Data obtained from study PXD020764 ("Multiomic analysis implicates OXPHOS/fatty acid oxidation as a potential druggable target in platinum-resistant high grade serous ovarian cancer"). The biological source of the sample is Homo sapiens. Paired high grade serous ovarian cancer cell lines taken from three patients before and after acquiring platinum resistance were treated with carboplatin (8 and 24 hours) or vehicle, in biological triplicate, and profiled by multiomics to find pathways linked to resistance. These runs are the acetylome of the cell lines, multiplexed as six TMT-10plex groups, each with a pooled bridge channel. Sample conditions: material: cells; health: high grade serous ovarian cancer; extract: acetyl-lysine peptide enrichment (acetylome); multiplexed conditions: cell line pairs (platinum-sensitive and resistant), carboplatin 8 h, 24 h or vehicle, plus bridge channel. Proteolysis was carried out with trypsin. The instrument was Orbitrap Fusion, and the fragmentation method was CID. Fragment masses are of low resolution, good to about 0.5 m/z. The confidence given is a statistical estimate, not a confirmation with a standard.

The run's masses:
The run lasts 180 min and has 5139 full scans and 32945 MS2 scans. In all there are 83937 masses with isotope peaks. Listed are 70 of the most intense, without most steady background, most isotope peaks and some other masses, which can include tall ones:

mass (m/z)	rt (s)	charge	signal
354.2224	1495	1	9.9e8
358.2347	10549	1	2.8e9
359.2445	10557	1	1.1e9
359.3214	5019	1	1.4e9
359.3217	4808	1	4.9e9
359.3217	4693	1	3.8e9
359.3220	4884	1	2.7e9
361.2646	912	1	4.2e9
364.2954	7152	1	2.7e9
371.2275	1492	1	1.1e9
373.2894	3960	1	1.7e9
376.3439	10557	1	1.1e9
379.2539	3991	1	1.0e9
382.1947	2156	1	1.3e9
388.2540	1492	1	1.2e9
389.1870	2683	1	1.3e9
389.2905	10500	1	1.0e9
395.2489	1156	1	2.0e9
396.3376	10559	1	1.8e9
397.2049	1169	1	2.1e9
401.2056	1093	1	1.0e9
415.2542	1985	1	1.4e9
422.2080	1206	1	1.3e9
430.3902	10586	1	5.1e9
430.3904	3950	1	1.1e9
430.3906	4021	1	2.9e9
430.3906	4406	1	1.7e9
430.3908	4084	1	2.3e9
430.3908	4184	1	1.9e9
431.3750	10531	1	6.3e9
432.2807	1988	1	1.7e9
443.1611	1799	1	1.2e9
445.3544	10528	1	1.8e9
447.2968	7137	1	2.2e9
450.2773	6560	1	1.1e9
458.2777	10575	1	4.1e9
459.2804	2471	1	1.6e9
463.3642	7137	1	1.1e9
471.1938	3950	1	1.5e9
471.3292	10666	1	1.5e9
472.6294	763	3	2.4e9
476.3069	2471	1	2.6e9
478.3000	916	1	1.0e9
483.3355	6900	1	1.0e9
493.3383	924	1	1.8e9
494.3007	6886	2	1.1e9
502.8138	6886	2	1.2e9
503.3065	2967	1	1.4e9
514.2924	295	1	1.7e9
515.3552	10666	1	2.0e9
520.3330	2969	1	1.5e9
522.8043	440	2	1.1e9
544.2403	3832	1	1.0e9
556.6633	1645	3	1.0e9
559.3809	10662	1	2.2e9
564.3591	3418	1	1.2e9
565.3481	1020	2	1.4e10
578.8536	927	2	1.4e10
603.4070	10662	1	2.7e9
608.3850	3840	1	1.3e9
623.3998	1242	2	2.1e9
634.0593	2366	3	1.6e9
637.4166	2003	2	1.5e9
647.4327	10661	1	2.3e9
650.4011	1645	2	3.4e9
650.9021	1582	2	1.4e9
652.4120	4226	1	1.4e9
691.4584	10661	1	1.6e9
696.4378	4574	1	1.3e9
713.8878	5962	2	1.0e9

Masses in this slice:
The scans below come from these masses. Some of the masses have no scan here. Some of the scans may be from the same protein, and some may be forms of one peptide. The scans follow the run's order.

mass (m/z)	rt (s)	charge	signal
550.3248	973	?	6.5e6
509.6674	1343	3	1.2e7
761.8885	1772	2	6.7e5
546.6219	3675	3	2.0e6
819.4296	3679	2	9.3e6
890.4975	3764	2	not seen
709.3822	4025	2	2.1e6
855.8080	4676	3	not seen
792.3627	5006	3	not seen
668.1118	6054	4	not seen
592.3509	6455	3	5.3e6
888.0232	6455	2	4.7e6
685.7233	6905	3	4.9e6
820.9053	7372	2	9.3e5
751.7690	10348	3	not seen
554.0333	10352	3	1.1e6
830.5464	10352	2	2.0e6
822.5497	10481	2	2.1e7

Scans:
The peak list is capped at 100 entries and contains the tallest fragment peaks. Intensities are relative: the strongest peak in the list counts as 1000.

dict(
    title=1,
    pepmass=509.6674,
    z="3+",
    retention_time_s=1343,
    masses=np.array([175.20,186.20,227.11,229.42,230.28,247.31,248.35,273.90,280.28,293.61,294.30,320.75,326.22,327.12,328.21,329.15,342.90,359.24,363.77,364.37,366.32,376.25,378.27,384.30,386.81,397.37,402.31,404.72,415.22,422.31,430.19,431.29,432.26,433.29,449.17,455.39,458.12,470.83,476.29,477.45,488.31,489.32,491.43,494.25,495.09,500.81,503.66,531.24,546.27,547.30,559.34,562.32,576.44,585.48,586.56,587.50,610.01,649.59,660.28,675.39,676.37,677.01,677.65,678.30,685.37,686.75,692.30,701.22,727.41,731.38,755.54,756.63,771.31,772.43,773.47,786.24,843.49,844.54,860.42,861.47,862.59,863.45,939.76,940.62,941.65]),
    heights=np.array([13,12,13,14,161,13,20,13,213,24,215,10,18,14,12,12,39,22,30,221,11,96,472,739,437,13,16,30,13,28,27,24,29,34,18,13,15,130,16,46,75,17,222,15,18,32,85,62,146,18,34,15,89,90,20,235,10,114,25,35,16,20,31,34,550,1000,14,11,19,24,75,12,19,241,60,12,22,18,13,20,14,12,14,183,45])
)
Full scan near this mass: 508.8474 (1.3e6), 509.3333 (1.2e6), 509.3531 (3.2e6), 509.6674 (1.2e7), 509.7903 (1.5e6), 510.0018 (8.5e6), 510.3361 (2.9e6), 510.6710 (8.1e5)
Candidate peptides: {"[TMT6plex]-K[TMT6plex]PAPTTPK[TMT6plex]": 0.99}
Protein: Proteoglycan 4 (PRG4, Q92954)
Fragment matches: 294.30 b1^2 | 342.90 b2^2 | 359.24 y1-NH3 | 376.25 y1 | 378.27 b3^2 | 386.81 y5^2 | 422.31 y6^2 | 470.83 y7^2 | 477.45 b5^2 | 503.66 precursor-H2O^3 | 576.44 b7^2 | 587.50 b1 | 675.39 y4 | 676.37 y4 isotope | 755.54 b3 | 756.63 b3 isotope | 772.43 y5 | 773.47 y5 isotope | 843.49 y6 | 940.62 y7 | 941.65 y7 isotope

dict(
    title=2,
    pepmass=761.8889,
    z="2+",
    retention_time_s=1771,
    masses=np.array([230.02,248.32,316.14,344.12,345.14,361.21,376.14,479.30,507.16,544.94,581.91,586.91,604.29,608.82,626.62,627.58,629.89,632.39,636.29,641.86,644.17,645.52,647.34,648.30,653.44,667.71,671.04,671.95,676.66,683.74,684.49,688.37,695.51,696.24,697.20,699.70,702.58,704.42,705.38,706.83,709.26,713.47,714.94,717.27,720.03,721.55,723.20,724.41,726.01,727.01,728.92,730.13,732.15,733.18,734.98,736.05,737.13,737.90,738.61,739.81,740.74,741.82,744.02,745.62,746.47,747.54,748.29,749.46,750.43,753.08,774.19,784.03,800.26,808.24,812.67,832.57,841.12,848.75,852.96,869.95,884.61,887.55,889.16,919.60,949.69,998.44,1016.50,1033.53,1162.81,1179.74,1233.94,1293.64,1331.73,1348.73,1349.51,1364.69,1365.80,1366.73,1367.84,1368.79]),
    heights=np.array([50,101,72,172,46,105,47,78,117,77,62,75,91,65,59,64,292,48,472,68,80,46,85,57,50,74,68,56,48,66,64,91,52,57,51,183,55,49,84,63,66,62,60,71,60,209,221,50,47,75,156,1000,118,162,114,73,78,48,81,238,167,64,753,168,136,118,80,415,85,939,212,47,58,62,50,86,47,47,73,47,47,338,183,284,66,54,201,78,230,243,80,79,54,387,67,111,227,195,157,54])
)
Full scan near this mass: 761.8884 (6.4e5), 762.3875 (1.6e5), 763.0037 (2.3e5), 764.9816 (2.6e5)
Candidate peptides: {"[TMT6plex]-NYEIK[Acetyl]NEADR": 0.99}
Protein: Actin-related protein 2/3 complex subunit 3 (ARPC3, O15145)
Fragment matches: 316.14 a1 | 344.12 b1 or y3-NH3 | 361.21 y3 | 479.30 a2 | 507.16 b2 | 604.29 y5 | 636.29 b3 | 721.55 a4 | 749.46 b4 | 750.43 b4 isotope | 753.08 precursor-H2O^2 | 774.19 y6 | 887.55 y7 | 919.60 b5 | 1016.50 y8 | 1033.53 b6 | 1162.81 b7 | 1179.74 y9 | 1331.73 b9-NH3 | 1348.73 b9

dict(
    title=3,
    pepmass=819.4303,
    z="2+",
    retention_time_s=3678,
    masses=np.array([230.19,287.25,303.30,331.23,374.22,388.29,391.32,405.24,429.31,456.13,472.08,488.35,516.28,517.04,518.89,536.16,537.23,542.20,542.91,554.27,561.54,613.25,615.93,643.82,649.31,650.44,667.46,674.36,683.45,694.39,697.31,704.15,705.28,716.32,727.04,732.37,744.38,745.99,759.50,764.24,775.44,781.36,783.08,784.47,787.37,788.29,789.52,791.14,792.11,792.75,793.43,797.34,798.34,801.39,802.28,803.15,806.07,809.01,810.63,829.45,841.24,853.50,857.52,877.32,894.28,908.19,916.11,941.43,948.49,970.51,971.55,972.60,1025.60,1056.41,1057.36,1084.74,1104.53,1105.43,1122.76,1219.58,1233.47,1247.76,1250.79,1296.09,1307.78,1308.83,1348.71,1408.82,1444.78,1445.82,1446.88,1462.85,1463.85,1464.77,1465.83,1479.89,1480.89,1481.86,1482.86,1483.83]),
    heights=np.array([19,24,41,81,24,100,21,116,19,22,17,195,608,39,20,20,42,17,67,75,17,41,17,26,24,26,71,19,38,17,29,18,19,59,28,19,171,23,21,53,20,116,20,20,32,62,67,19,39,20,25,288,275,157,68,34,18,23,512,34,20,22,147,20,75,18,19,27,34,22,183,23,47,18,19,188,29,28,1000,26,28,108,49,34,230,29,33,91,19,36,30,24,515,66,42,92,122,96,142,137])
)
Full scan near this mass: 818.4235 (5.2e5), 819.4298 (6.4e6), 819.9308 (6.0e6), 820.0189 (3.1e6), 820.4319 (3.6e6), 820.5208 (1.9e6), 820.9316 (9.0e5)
Candidate peptides: {"[TMT6plex]-TGQPMINLYTDR": 0.99}
Protein: RNA-binding protein FUS (FUS, P35637)
Fragment matches: 303.30 a1 | 331.23 b1 | 374.22 y3-NH3 | 388.29 b2 | 488.35 a3 | 516.28 b3 | 537.23 y4-NH3 | 554.27 y4 | 613.25 b4 | 649.31 y5-H2O | 650.44 y5-NH3 | 667.46 y5 | 716.32 a5 | 744.38 b5 | 781.36 y6 | 810.63 precursor-H2O^2 | 857.52 b6 | 971.55 b7 | 972.60 b7 isotope | 1025.60 y8 | 1084.74 b8 | 1104.53 y9-H2O | 1122.76 y9 | 1247.76 b9 | 1250.79 y10 | 1307.78 y11 | 1308.83 y11 isotope | 1348.71 b10 | 1445.82 b11-H2O | 1463.85 b11 | 1464.77 b11 isotope

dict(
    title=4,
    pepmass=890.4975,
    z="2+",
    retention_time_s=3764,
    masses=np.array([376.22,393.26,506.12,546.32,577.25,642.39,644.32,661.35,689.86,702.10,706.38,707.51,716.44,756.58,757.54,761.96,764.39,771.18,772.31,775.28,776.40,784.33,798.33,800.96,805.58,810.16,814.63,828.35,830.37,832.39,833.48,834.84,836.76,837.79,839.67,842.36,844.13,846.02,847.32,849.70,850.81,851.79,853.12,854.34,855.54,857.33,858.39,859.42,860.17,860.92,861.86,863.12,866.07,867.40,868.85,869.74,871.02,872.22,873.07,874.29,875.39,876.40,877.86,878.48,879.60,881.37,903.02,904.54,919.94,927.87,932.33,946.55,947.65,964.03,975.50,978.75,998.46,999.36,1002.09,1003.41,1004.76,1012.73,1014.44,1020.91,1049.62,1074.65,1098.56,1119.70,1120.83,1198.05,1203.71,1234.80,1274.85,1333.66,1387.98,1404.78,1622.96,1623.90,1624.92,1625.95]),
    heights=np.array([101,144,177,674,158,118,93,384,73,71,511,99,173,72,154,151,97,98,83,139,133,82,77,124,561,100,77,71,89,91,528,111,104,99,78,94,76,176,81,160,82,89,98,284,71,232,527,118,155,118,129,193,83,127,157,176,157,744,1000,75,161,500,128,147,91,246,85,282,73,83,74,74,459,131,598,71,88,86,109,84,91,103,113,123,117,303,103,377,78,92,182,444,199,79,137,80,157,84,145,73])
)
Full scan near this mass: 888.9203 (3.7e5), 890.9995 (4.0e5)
Candidate peptides: {"[TMT6plex]-YLAEVAAGDDK[Acetyl]K[TMT6plex]": 0.99}
Protein: 14-3-3 protein zeta/delta (YWHAZ, P63104)
Fragment matches: 376.22 y1 | 393.26 b1 | 546.32 y2 | 577.25 b3 | 661.35 y3 | 706.38 b4 | 707.51 b4 isotope | 805.58 b5 | 833.48 y5 | 858.39 b6-H2O | 859.42 b6-H2O isotope | 876.40 b6 | 904.54 y6 | 947.65 b7 | 975.50 y7 | 1004.76 b8 | 1074.65 y8 | 1119.70 b9 | 1120.83 b9 isotope | 1203.71 y9 | 1234.80 b10 | 1274.85 y10 | 1387.98 y11 | 1404.78 b11

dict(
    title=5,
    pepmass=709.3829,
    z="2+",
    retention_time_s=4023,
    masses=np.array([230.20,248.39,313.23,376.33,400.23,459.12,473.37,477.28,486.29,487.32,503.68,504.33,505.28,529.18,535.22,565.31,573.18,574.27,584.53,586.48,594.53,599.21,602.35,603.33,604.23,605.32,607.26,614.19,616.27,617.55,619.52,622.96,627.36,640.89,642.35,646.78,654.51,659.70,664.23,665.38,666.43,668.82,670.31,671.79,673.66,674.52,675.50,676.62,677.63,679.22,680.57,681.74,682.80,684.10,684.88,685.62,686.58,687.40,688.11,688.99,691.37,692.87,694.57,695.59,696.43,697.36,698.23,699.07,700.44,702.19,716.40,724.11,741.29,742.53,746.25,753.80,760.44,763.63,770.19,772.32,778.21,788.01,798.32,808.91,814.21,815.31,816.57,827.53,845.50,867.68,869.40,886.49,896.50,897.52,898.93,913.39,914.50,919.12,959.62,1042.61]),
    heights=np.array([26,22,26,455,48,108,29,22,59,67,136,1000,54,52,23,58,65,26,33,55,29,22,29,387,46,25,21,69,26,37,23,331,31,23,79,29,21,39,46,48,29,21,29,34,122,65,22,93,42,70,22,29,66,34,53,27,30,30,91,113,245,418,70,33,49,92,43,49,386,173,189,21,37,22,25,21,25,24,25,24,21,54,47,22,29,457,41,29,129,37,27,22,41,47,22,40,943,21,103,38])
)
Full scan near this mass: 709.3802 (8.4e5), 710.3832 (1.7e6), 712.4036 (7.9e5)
Candidate peptides: {"[Acetyl]-MDK[Acetyl]NELVQK[TMT6plex]": 0.99}
Protein: 14-3-3 protein zeta/delta (YWHAZ, P63104)
Fragment matches: 376.33 y1 | 459.12 b3 | 486.29 y2-H2O | 504.33 y2 | 505.28 y2 isotope | 573.18 b4 | 574.27 b4 isotope | 603.33 y3 | 604.23 y3 isotope | 622.96 y8^2 | 700.44 precursor-H2O^2 | 702.19 b5 | 716.40 y4 | 798.32 b6-NH3 | 815.31 b6 | 827.53 y5-H2O | 845.50 y5 | 914.50 b7 | 959.62 y6

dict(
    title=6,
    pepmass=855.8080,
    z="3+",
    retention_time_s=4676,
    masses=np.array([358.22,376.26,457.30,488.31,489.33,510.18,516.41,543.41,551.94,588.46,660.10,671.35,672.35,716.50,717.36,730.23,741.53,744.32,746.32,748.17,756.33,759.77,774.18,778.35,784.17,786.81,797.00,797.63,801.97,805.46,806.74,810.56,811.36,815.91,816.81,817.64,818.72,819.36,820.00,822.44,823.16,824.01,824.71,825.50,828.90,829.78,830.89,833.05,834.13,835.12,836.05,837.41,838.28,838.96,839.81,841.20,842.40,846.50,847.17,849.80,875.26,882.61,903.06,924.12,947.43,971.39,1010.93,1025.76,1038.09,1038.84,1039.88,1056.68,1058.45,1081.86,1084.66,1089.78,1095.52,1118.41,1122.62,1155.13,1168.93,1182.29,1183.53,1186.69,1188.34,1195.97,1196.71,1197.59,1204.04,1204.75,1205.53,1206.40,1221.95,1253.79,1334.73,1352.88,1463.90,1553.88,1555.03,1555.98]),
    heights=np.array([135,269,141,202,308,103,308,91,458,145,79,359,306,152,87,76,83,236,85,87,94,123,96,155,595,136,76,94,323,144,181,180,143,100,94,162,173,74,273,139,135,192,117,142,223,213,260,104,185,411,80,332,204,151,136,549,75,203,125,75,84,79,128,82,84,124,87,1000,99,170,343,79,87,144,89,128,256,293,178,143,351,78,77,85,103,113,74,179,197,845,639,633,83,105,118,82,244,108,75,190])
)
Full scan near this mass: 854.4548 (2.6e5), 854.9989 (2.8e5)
Compared with scan 3, the neutral mass is about 927.56 Da heavier. Recurring here: that scan's b3, b5 and b7.
Candidate peptides: {"[TMT6plex]-TGQPMINLYTDRETGK[Acetyl]LK[TMT6plex]": 0.99}
Protein: RNA-binding protein FUS (FUS, P35637)
Fragment matches: 358.22 y1-H2O | 376.26 y1 | 488.31 a3 | 489.33 y2 | 516.41 b3 | 551.94 y7^2 | 660.10 y9^2 | 716.50 y4 | 717.36 y4 isotope | 741.53 y10^2 | 744.32 b5 | 810.56 b12^2 | 817.64 y5 | 849.80 precursor-H2O^3 | 875.26 b13^2 | 971.39 b7 | 1025.76 y15^2 | 1056.68 a8 | 1084.66 b8 or y7-H2O | 1089.78 y16^2 | 1095.52 b17^2 | 1118.41 y17^2

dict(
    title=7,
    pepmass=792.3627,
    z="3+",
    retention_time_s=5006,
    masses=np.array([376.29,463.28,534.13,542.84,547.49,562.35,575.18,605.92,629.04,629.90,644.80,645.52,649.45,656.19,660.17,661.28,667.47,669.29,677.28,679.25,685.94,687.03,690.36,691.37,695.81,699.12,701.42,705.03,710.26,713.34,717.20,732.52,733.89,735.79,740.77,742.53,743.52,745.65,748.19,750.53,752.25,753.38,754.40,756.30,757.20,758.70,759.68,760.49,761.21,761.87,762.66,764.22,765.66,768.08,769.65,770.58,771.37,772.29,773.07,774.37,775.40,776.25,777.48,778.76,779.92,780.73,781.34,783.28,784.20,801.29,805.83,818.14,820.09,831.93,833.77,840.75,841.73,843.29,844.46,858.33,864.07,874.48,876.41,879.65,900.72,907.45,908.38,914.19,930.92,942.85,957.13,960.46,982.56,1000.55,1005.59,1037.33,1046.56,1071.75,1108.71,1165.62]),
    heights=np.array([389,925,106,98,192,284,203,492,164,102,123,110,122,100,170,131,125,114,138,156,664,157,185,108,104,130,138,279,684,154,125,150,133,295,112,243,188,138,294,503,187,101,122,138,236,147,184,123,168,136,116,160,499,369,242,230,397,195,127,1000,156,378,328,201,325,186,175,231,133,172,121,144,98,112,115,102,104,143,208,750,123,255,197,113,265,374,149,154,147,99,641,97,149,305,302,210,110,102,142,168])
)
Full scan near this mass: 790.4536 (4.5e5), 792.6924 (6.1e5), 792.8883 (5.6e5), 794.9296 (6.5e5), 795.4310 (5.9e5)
Candidate peptides: {"[Acetyl]-AK[Acetyl]QYDSVEC[Carbamidomethyl]PFC[Carbamidomethyl]DEVSK[TMT6plex]": 0.99}
Protein: Cyclin-dependent kinase 9 (CDK9, P50750)
Fragment matches: 376.29 y1 | 463.28 y2 | 562.35 y3 | 605.92 y8^2 | 685.94 y9^2 | 690.36 b5 | 750.53 y10^2 | 876.41 b7 | 907.45 b14^2 | 957.13 b15^2 | 982.56 y14^2 | 1000.55 b16^2 | 1005.59 b8 | 1046.56 y15^2

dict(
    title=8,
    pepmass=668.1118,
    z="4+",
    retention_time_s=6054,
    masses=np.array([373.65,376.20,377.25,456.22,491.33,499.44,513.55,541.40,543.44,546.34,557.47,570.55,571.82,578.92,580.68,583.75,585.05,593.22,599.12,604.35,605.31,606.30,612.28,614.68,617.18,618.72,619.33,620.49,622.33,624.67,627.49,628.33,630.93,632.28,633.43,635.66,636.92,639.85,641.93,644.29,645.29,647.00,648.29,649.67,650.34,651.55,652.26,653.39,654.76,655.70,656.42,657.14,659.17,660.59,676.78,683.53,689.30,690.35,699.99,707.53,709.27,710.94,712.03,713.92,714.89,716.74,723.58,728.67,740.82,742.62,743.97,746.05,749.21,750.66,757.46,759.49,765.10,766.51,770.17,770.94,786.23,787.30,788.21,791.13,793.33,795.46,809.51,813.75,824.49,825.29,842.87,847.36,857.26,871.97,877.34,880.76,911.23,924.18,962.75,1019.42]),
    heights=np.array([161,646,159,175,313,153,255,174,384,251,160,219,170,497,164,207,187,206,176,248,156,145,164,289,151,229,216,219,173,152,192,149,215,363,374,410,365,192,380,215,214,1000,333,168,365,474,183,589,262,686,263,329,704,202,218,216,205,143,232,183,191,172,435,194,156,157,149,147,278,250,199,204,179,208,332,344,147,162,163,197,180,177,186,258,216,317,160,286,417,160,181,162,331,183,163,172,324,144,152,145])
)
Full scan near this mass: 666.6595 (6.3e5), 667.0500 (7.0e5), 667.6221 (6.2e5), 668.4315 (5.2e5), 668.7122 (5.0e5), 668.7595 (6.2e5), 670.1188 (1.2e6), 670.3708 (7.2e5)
Candidate peptides: {"[TMT6plex]-GIVDQSQQAYQEAFEISK[Acetyl]K[TMT6plex]": 0.90}
Protein: 14-3-3 protein zeta/delta (YWHAZ, P63104)
Fragment matches: 376.20 y1 | 377.25 y1 isotope | 499.44 b3 | 546.34 y2 | 578.92 b9^2 | 633.43 y3 | 651.55 b10-H2O^2 | 660.59 b10^2 | 757.46 y10^2 | 795.46 y18^3 | 824.49 b13^2 | 857.26 y12^2 | 962.75 b15^2

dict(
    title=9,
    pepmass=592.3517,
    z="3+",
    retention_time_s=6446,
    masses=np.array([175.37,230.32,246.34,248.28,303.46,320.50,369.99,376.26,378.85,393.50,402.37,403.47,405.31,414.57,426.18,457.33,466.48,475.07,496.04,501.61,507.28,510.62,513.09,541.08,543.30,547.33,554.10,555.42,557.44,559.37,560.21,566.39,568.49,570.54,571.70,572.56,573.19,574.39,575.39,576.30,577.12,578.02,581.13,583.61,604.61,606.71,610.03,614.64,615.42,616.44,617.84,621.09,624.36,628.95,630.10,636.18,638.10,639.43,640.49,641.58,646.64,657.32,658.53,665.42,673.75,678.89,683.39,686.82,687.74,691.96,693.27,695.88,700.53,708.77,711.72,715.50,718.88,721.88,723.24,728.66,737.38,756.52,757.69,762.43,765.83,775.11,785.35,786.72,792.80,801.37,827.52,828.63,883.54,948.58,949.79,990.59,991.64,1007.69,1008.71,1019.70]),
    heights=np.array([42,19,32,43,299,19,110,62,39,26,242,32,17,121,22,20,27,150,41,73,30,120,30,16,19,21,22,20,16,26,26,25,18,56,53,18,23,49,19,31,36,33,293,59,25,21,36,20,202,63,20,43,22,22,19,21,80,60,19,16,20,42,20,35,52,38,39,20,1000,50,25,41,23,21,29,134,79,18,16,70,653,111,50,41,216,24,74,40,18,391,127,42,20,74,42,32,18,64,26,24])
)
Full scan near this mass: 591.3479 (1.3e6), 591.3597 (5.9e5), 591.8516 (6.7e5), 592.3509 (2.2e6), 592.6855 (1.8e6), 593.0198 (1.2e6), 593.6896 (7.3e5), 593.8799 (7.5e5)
Candidate peptides: {"[TMT6plex]-NLLSVAYK[Acetyl]NVVGAR": 0.99}
Protein: 14-3-3 protein zeta/delta (YWHAZ, P63104) (or a close relative)
Fragment matches: 246.34 y2 | 303.46 y3 | 402.37 y4 | 403.47 y4 isotope | 414.57 b6^2 | 457.33 b2 | 475.07 y8^2 | 510.62 y9^2 | 570.54 b3 | 581.13 b8^2 | 615.42 y6 | 616.44 y6 isotope | 638.10 b9^2 | 657.32 b4 | 687.74 b10^2 | 737.38 b11^2 | 756.52 b5 | 757.69 b5 isotope | 765.83 b12^2 | 801.37 b13^2 | 827.52 b6 | 828.63 b6 isotope | 948.58 y8 | 990.59 b7 | 991.64 b7 isotope | 1019.70 y9

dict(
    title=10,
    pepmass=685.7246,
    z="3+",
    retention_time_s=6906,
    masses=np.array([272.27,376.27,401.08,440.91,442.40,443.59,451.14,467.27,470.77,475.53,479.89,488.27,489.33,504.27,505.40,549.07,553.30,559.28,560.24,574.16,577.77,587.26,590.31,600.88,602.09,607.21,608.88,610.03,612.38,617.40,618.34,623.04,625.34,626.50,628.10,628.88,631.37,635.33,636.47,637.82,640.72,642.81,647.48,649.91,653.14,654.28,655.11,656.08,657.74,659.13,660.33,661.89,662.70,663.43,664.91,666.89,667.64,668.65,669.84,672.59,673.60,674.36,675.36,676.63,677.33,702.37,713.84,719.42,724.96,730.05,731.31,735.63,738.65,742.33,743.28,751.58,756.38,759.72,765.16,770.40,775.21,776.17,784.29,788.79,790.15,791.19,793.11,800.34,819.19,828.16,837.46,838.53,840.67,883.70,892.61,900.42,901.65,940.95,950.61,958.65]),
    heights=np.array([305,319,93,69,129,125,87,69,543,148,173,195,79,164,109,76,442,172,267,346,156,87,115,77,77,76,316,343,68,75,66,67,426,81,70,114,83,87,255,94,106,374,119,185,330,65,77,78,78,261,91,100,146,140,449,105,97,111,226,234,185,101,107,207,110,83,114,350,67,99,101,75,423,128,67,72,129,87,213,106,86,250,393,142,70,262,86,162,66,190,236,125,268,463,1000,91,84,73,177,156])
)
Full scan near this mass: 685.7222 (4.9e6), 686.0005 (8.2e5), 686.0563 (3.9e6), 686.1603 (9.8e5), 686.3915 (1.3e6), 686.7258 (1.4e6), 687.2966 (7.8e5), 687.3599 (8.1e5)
Candidate peptides: {"[TMT6plex]-AAAPLFTGFLVLHSEPR": 0.99}
Protein: Maestro heat-like repeat-containing protein family member 1 (MROH1, Q8NDA8)
Fragment matches: 272.27 y2 | 470.77 b8-H2O^2 | 479.89 b8^2 | 488.27 y4 | 489.33 y4 isotope | 553.30 b9^2 | 577.77 y10^2 | 600.88 b10-H2O^2 | 610.03 b10^2 | 625.34 y5 | 626.50 y5 isotope | 738.65 y6 | 784.29 b13^2 | 828.16 b14^2 | 837.46 y7 | 838.53 y7 isotope | 883.70 b15-H2O^2 or b7-H2O | 892.61 b15^2 | 950.61 y8 | 958.65 b8

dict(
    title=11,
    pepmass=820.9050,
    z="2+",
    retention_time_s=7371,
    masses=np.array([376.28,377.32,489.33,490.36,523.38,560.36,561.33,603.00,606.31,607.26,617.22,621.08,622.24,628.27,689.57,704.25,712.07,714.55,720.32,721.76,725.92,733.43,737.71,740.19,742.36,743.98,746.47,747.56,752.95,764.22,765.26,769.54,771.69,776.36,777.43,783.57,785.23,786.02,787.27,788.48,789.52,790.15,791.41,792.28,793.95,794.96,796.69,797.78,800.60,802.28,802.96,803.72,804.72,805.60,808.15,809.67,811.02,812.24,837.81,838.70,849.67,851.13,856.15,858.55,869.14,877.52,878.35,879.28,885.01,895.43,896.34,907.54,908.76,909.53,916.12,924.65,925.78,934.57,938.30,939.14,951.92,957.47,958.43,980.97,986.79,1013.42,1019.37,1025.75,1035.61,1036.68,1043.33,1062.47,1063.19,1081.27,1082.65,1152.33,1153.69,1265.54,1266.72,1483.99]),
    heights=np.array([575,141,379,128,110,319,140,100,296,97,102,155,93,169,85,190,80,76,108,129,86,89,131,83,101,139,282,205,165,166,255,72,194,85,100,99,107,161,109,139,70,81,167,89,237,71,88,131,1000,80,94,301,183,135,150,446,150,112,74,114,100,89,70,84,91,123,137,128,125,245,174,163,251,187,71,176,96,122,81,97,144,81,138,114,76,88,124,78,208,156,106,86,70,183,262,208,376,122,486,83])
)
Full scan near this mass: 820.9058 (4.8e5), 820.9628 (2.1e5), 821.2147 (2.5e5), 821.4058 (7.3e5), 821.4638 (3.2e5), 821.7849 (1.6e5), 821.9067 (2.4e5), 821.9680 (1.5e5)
Candidate peptides: {"[Acetyl]-C[Carbamidomethyl]DK[Acetyl]EFMWALK[TMT6plex]": 0.99}
Protein: Myotrophin (MTPN, P58546)
Fragment matches: 376.28 y1 | 377.32 y1 isotope | 489.33 y2 | 490.36 y2 isotope | 560.36 y3 | 561.33 y3 isotope | 617.22 b4 | 746.47 y4 | 764.22 b5 | 877.52 y5 | 878.35 b6-NH3 | 895.43 b6 | 896.34 b6 isotope | 1063.19 b7-H2O | 1081.27 b7 | 1152.33 b8 | 1153.69 y7 | 1265.54 b9

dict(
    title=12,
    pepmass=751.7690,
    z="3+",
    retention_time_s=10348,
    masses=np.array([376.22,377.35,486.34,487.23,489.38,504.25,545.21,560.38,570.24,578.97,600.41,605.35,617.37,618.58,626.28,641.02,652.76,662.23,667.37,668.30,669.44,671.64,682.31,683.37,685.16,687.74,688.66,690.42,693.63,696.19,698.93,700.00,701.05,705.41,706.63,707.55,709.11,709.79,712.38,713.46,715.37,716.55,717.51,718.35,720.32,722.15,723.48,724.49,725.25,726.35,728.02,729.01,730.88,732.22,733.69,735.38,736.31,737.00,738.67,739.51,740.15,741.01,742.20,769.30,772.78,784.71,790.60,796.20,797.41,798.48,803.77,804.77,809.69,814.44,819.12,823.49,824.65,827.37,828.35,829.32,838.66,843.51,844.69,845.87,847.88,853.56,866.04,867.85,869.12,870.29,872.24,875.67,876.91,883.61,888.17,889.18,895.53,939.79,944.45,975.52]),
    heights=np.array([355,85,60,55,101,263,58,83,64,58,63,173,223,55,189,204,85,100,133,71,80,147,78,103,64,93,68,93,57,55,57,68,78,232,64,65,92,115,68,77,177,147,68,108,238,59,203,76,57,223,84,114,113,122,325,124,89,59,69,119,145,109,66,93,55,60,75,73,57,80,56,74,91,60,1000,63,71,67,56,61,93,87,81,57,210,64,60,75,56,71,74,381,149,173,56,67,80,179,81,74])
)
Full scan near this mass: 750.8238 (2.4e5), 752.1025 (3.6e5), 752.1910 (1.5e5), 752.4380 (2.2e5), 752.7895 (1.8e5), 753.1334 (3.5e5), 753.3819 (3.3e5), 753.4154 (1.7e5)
Candidate peptides: {"[TMT6plex]-TLLVDGFYAAEQVLQK[TMT6plex]": 0.90}
Protein: Trimethyllysine dioxygenase, mitochondrial (TMLHE, Q9NVH6)
Fragment matches: 376.22 y1 | 377.35 y1 isotope | 504.25 y2 | 605.35 b9^2 | 617.37 y3 | 641.02 b10^2 | 705.41 b11^2 | 769.30 b12^2 | 819.12 b13^2 | 875.67 b14^2 | 939.79 b15^2 | 975.52 b7

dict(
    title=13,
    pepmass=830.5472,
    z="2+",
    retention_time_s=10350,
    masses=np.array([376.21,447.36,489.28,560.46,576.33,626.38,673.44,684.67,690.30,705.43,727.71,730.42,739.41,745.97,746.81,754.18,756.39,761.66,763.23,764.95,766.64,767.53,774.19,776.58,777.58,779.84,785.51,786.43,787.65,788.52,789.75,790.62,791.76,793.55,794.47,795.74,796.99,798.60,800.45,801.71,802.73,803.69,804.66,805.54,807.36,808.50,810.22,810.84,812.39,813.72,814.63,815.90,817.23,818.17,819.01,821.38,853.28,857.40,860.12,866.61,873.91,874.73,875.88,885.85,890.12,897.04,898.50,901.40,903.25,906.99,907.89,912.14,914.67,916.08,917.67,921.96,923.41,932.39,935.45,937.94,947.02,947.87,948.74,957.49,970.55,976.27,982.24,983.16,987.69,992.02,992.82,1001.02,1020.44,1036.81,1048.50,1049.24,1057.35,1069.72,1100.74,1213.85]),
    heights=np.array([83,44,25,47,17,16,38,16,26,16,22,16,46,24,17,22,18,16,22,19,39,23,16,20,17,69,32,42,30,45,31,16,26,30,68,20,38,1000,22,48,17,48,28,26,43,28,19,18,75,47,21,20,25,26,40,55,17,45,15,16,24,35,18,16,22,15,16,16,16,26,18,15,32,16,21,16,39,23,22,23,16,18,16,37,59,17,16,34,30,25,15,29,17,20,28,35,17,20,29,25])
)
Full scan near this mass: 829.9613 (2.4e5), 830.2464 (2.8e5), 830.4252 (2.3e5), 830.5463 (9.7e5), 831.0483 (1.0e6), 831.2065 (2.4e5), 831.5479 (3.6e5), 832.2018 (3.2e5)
Candidate peptides: {"[TMT6plex]-TM[Oxidation]LVLALLLAK[TMT6plex]": 0.90}
Protein: BH3-interacting domain death agonist (BID, P55957)
Fragment matches: 376.21 y1 | 447.36 y2 | 560.46 y3 | 673.44 y4 | 690.30 b4 | 785.51 b5-H2O | 987.69 b7 | 1100.74 b8 | 1213.85 b9

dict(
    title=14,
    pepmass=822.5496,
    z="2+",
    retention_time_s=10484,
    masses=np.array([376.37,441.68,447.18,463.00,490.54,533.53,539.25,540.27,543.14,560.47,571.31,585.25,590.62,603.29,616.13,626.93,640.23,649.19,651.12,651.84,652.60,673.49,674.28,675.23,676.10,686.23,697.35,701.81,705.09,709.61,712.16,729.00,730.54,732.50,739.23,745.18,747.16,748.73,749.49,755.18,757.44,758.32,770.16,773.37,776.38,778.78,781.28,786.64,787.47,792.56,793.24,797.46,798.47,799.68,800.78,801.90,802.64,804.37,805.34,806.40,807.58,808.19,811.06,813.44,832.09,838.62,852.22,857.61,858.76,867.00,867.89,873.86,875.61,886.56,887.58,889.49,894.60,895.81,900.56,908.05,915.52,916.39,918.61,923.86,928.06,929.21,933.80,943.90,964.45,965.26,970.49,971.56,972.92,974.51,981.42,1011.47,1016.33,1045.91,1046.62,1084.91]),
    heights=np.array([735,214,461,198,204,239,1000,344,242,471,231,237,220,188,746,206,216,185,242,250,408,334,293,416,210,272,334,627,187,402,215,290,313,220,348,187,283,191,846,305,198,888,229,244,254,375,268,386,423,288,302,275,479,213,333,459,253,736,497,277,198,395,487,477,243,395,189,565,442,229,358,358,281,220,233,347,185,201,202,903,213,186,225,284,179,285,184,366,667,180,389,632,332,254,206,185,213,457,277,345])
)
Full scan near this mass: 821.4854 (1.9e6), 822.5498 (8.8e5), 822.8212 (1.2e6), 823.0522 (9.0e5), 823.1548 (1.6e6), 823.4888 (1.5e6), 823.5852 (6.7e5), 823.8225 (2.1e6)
Compared with scan 13, the neutral mass is about 16.00 Da lighter. The peaks in common include that scan's y1, y2, y3 and y4. Moved by the same mass: that scan's b7 to 971.56.
Candidate peptides: {"[TMT6plex]-TMLVLALLLAK[TMT6plex]": 0.90}
Protein: BH3-interacting domain death agonist (BID, P55957)
Fragment matches: 376.37 y1 | 447.18 y2 | 560.47 y3 | 673.49 y4 | 786.64 y5 | 787.47 b5 | 813.44 precursor-H2O^2 | 857.61 y6 | 970.49 y7 | 971.56 b7

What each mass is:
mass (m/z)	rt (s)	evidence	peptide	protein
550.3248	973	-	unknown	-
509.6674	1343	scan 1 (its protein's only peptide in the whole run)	[TMT6plex]-K[TMT6plex]PAPTTPK[TMT6plex]	PRG4 (rests on one peptide)
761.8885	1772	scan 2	[TMT6plex]-NYEIK[Acetyl]NEADR	ARPC3
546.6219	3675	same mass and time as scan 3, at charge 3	[TMT6plex]-TGQPMINLYTDR	FUS
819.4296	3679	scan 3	[TMT6plex]-TGQPMINLYTDR	FUS
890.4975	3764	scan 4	[TMT6plex]-YLAEVAAGDDK[Acetyl]K[TMT6plex]	YWHAZ
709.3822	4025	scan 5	[Acetyl]-MDK[Acetyl]NELVQK[TMT6plex]	YWHAZ
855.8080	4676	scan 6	[TMT6plex]-TGQPMINLYTDRETGK[Acetyl]LK[TMT6plex]	FUS
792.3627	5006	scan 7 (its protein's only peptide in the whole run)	[Acetyl]-AK[Acetyl]QYDSVEC[Carbamidomethyl]PFC[Carbamidomethyl]DEVSK[TMT6plex]	CDK9 (rests on one peptide)
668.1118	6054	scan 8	[TMT6plex]-GIVDQSQQAYQEAFEISK[Acetyl]K[TMT6plex]	YWHAZ
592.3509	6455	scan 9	[TMT6plex]-NLLSVAYK[Acetyl]NVVGAR	YWHAZ (or a close relative)
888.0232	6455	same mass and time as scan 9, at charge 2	[TMT6plex]-NLLSVAYK[Acetyl]NVVGAR	YWHAZ (or a close relative)
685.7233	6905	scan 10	[TMT6plex]-AAAPLFTGFLVLHSEPR	MROH1
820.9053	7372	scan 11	[Acetyl]-C[Carbamidomethyl]DK[Acetyl]EFMWALK[TMT6plex]	MTPN
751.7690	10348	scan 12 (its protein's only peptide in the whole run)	[TMT6plex]-TLLVDGFYAAEQVLQK[TMT6plex]	TMLHE (rests on one peptide)
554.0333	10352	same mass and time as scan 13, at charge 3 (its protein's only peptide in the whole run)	[TMT6plex]-TM[Oxidation]LVLALLLAK[TMT6plex]	BID (rests on one peptide)
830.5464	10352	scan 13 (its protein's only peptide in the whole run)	[TMT6plex]-TM[Oxidation]LVLALLLAK[TMT6plex]	BID (rests on one peptide)
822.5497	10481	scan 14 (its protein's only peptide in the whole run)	[TMT6plex]-TMLVLALLLAK[TMT6plex]	BID (rests on one peptide)

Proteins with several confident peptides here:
- Scans 3 and 6: 2 peptides of RNA-binding protein FUS (FUS, P35637). These scans cover residues 317-334 of its 526 residues.
- Scans 4, 5, 8 and 9: 4 peptides of 14-3-3 protein zeta/delta (YWHAZ, P63104). These scans cover residues 1-9, 42-55 and 128-158 of its 245 residues. 1 of the peptides could also come from a close relative.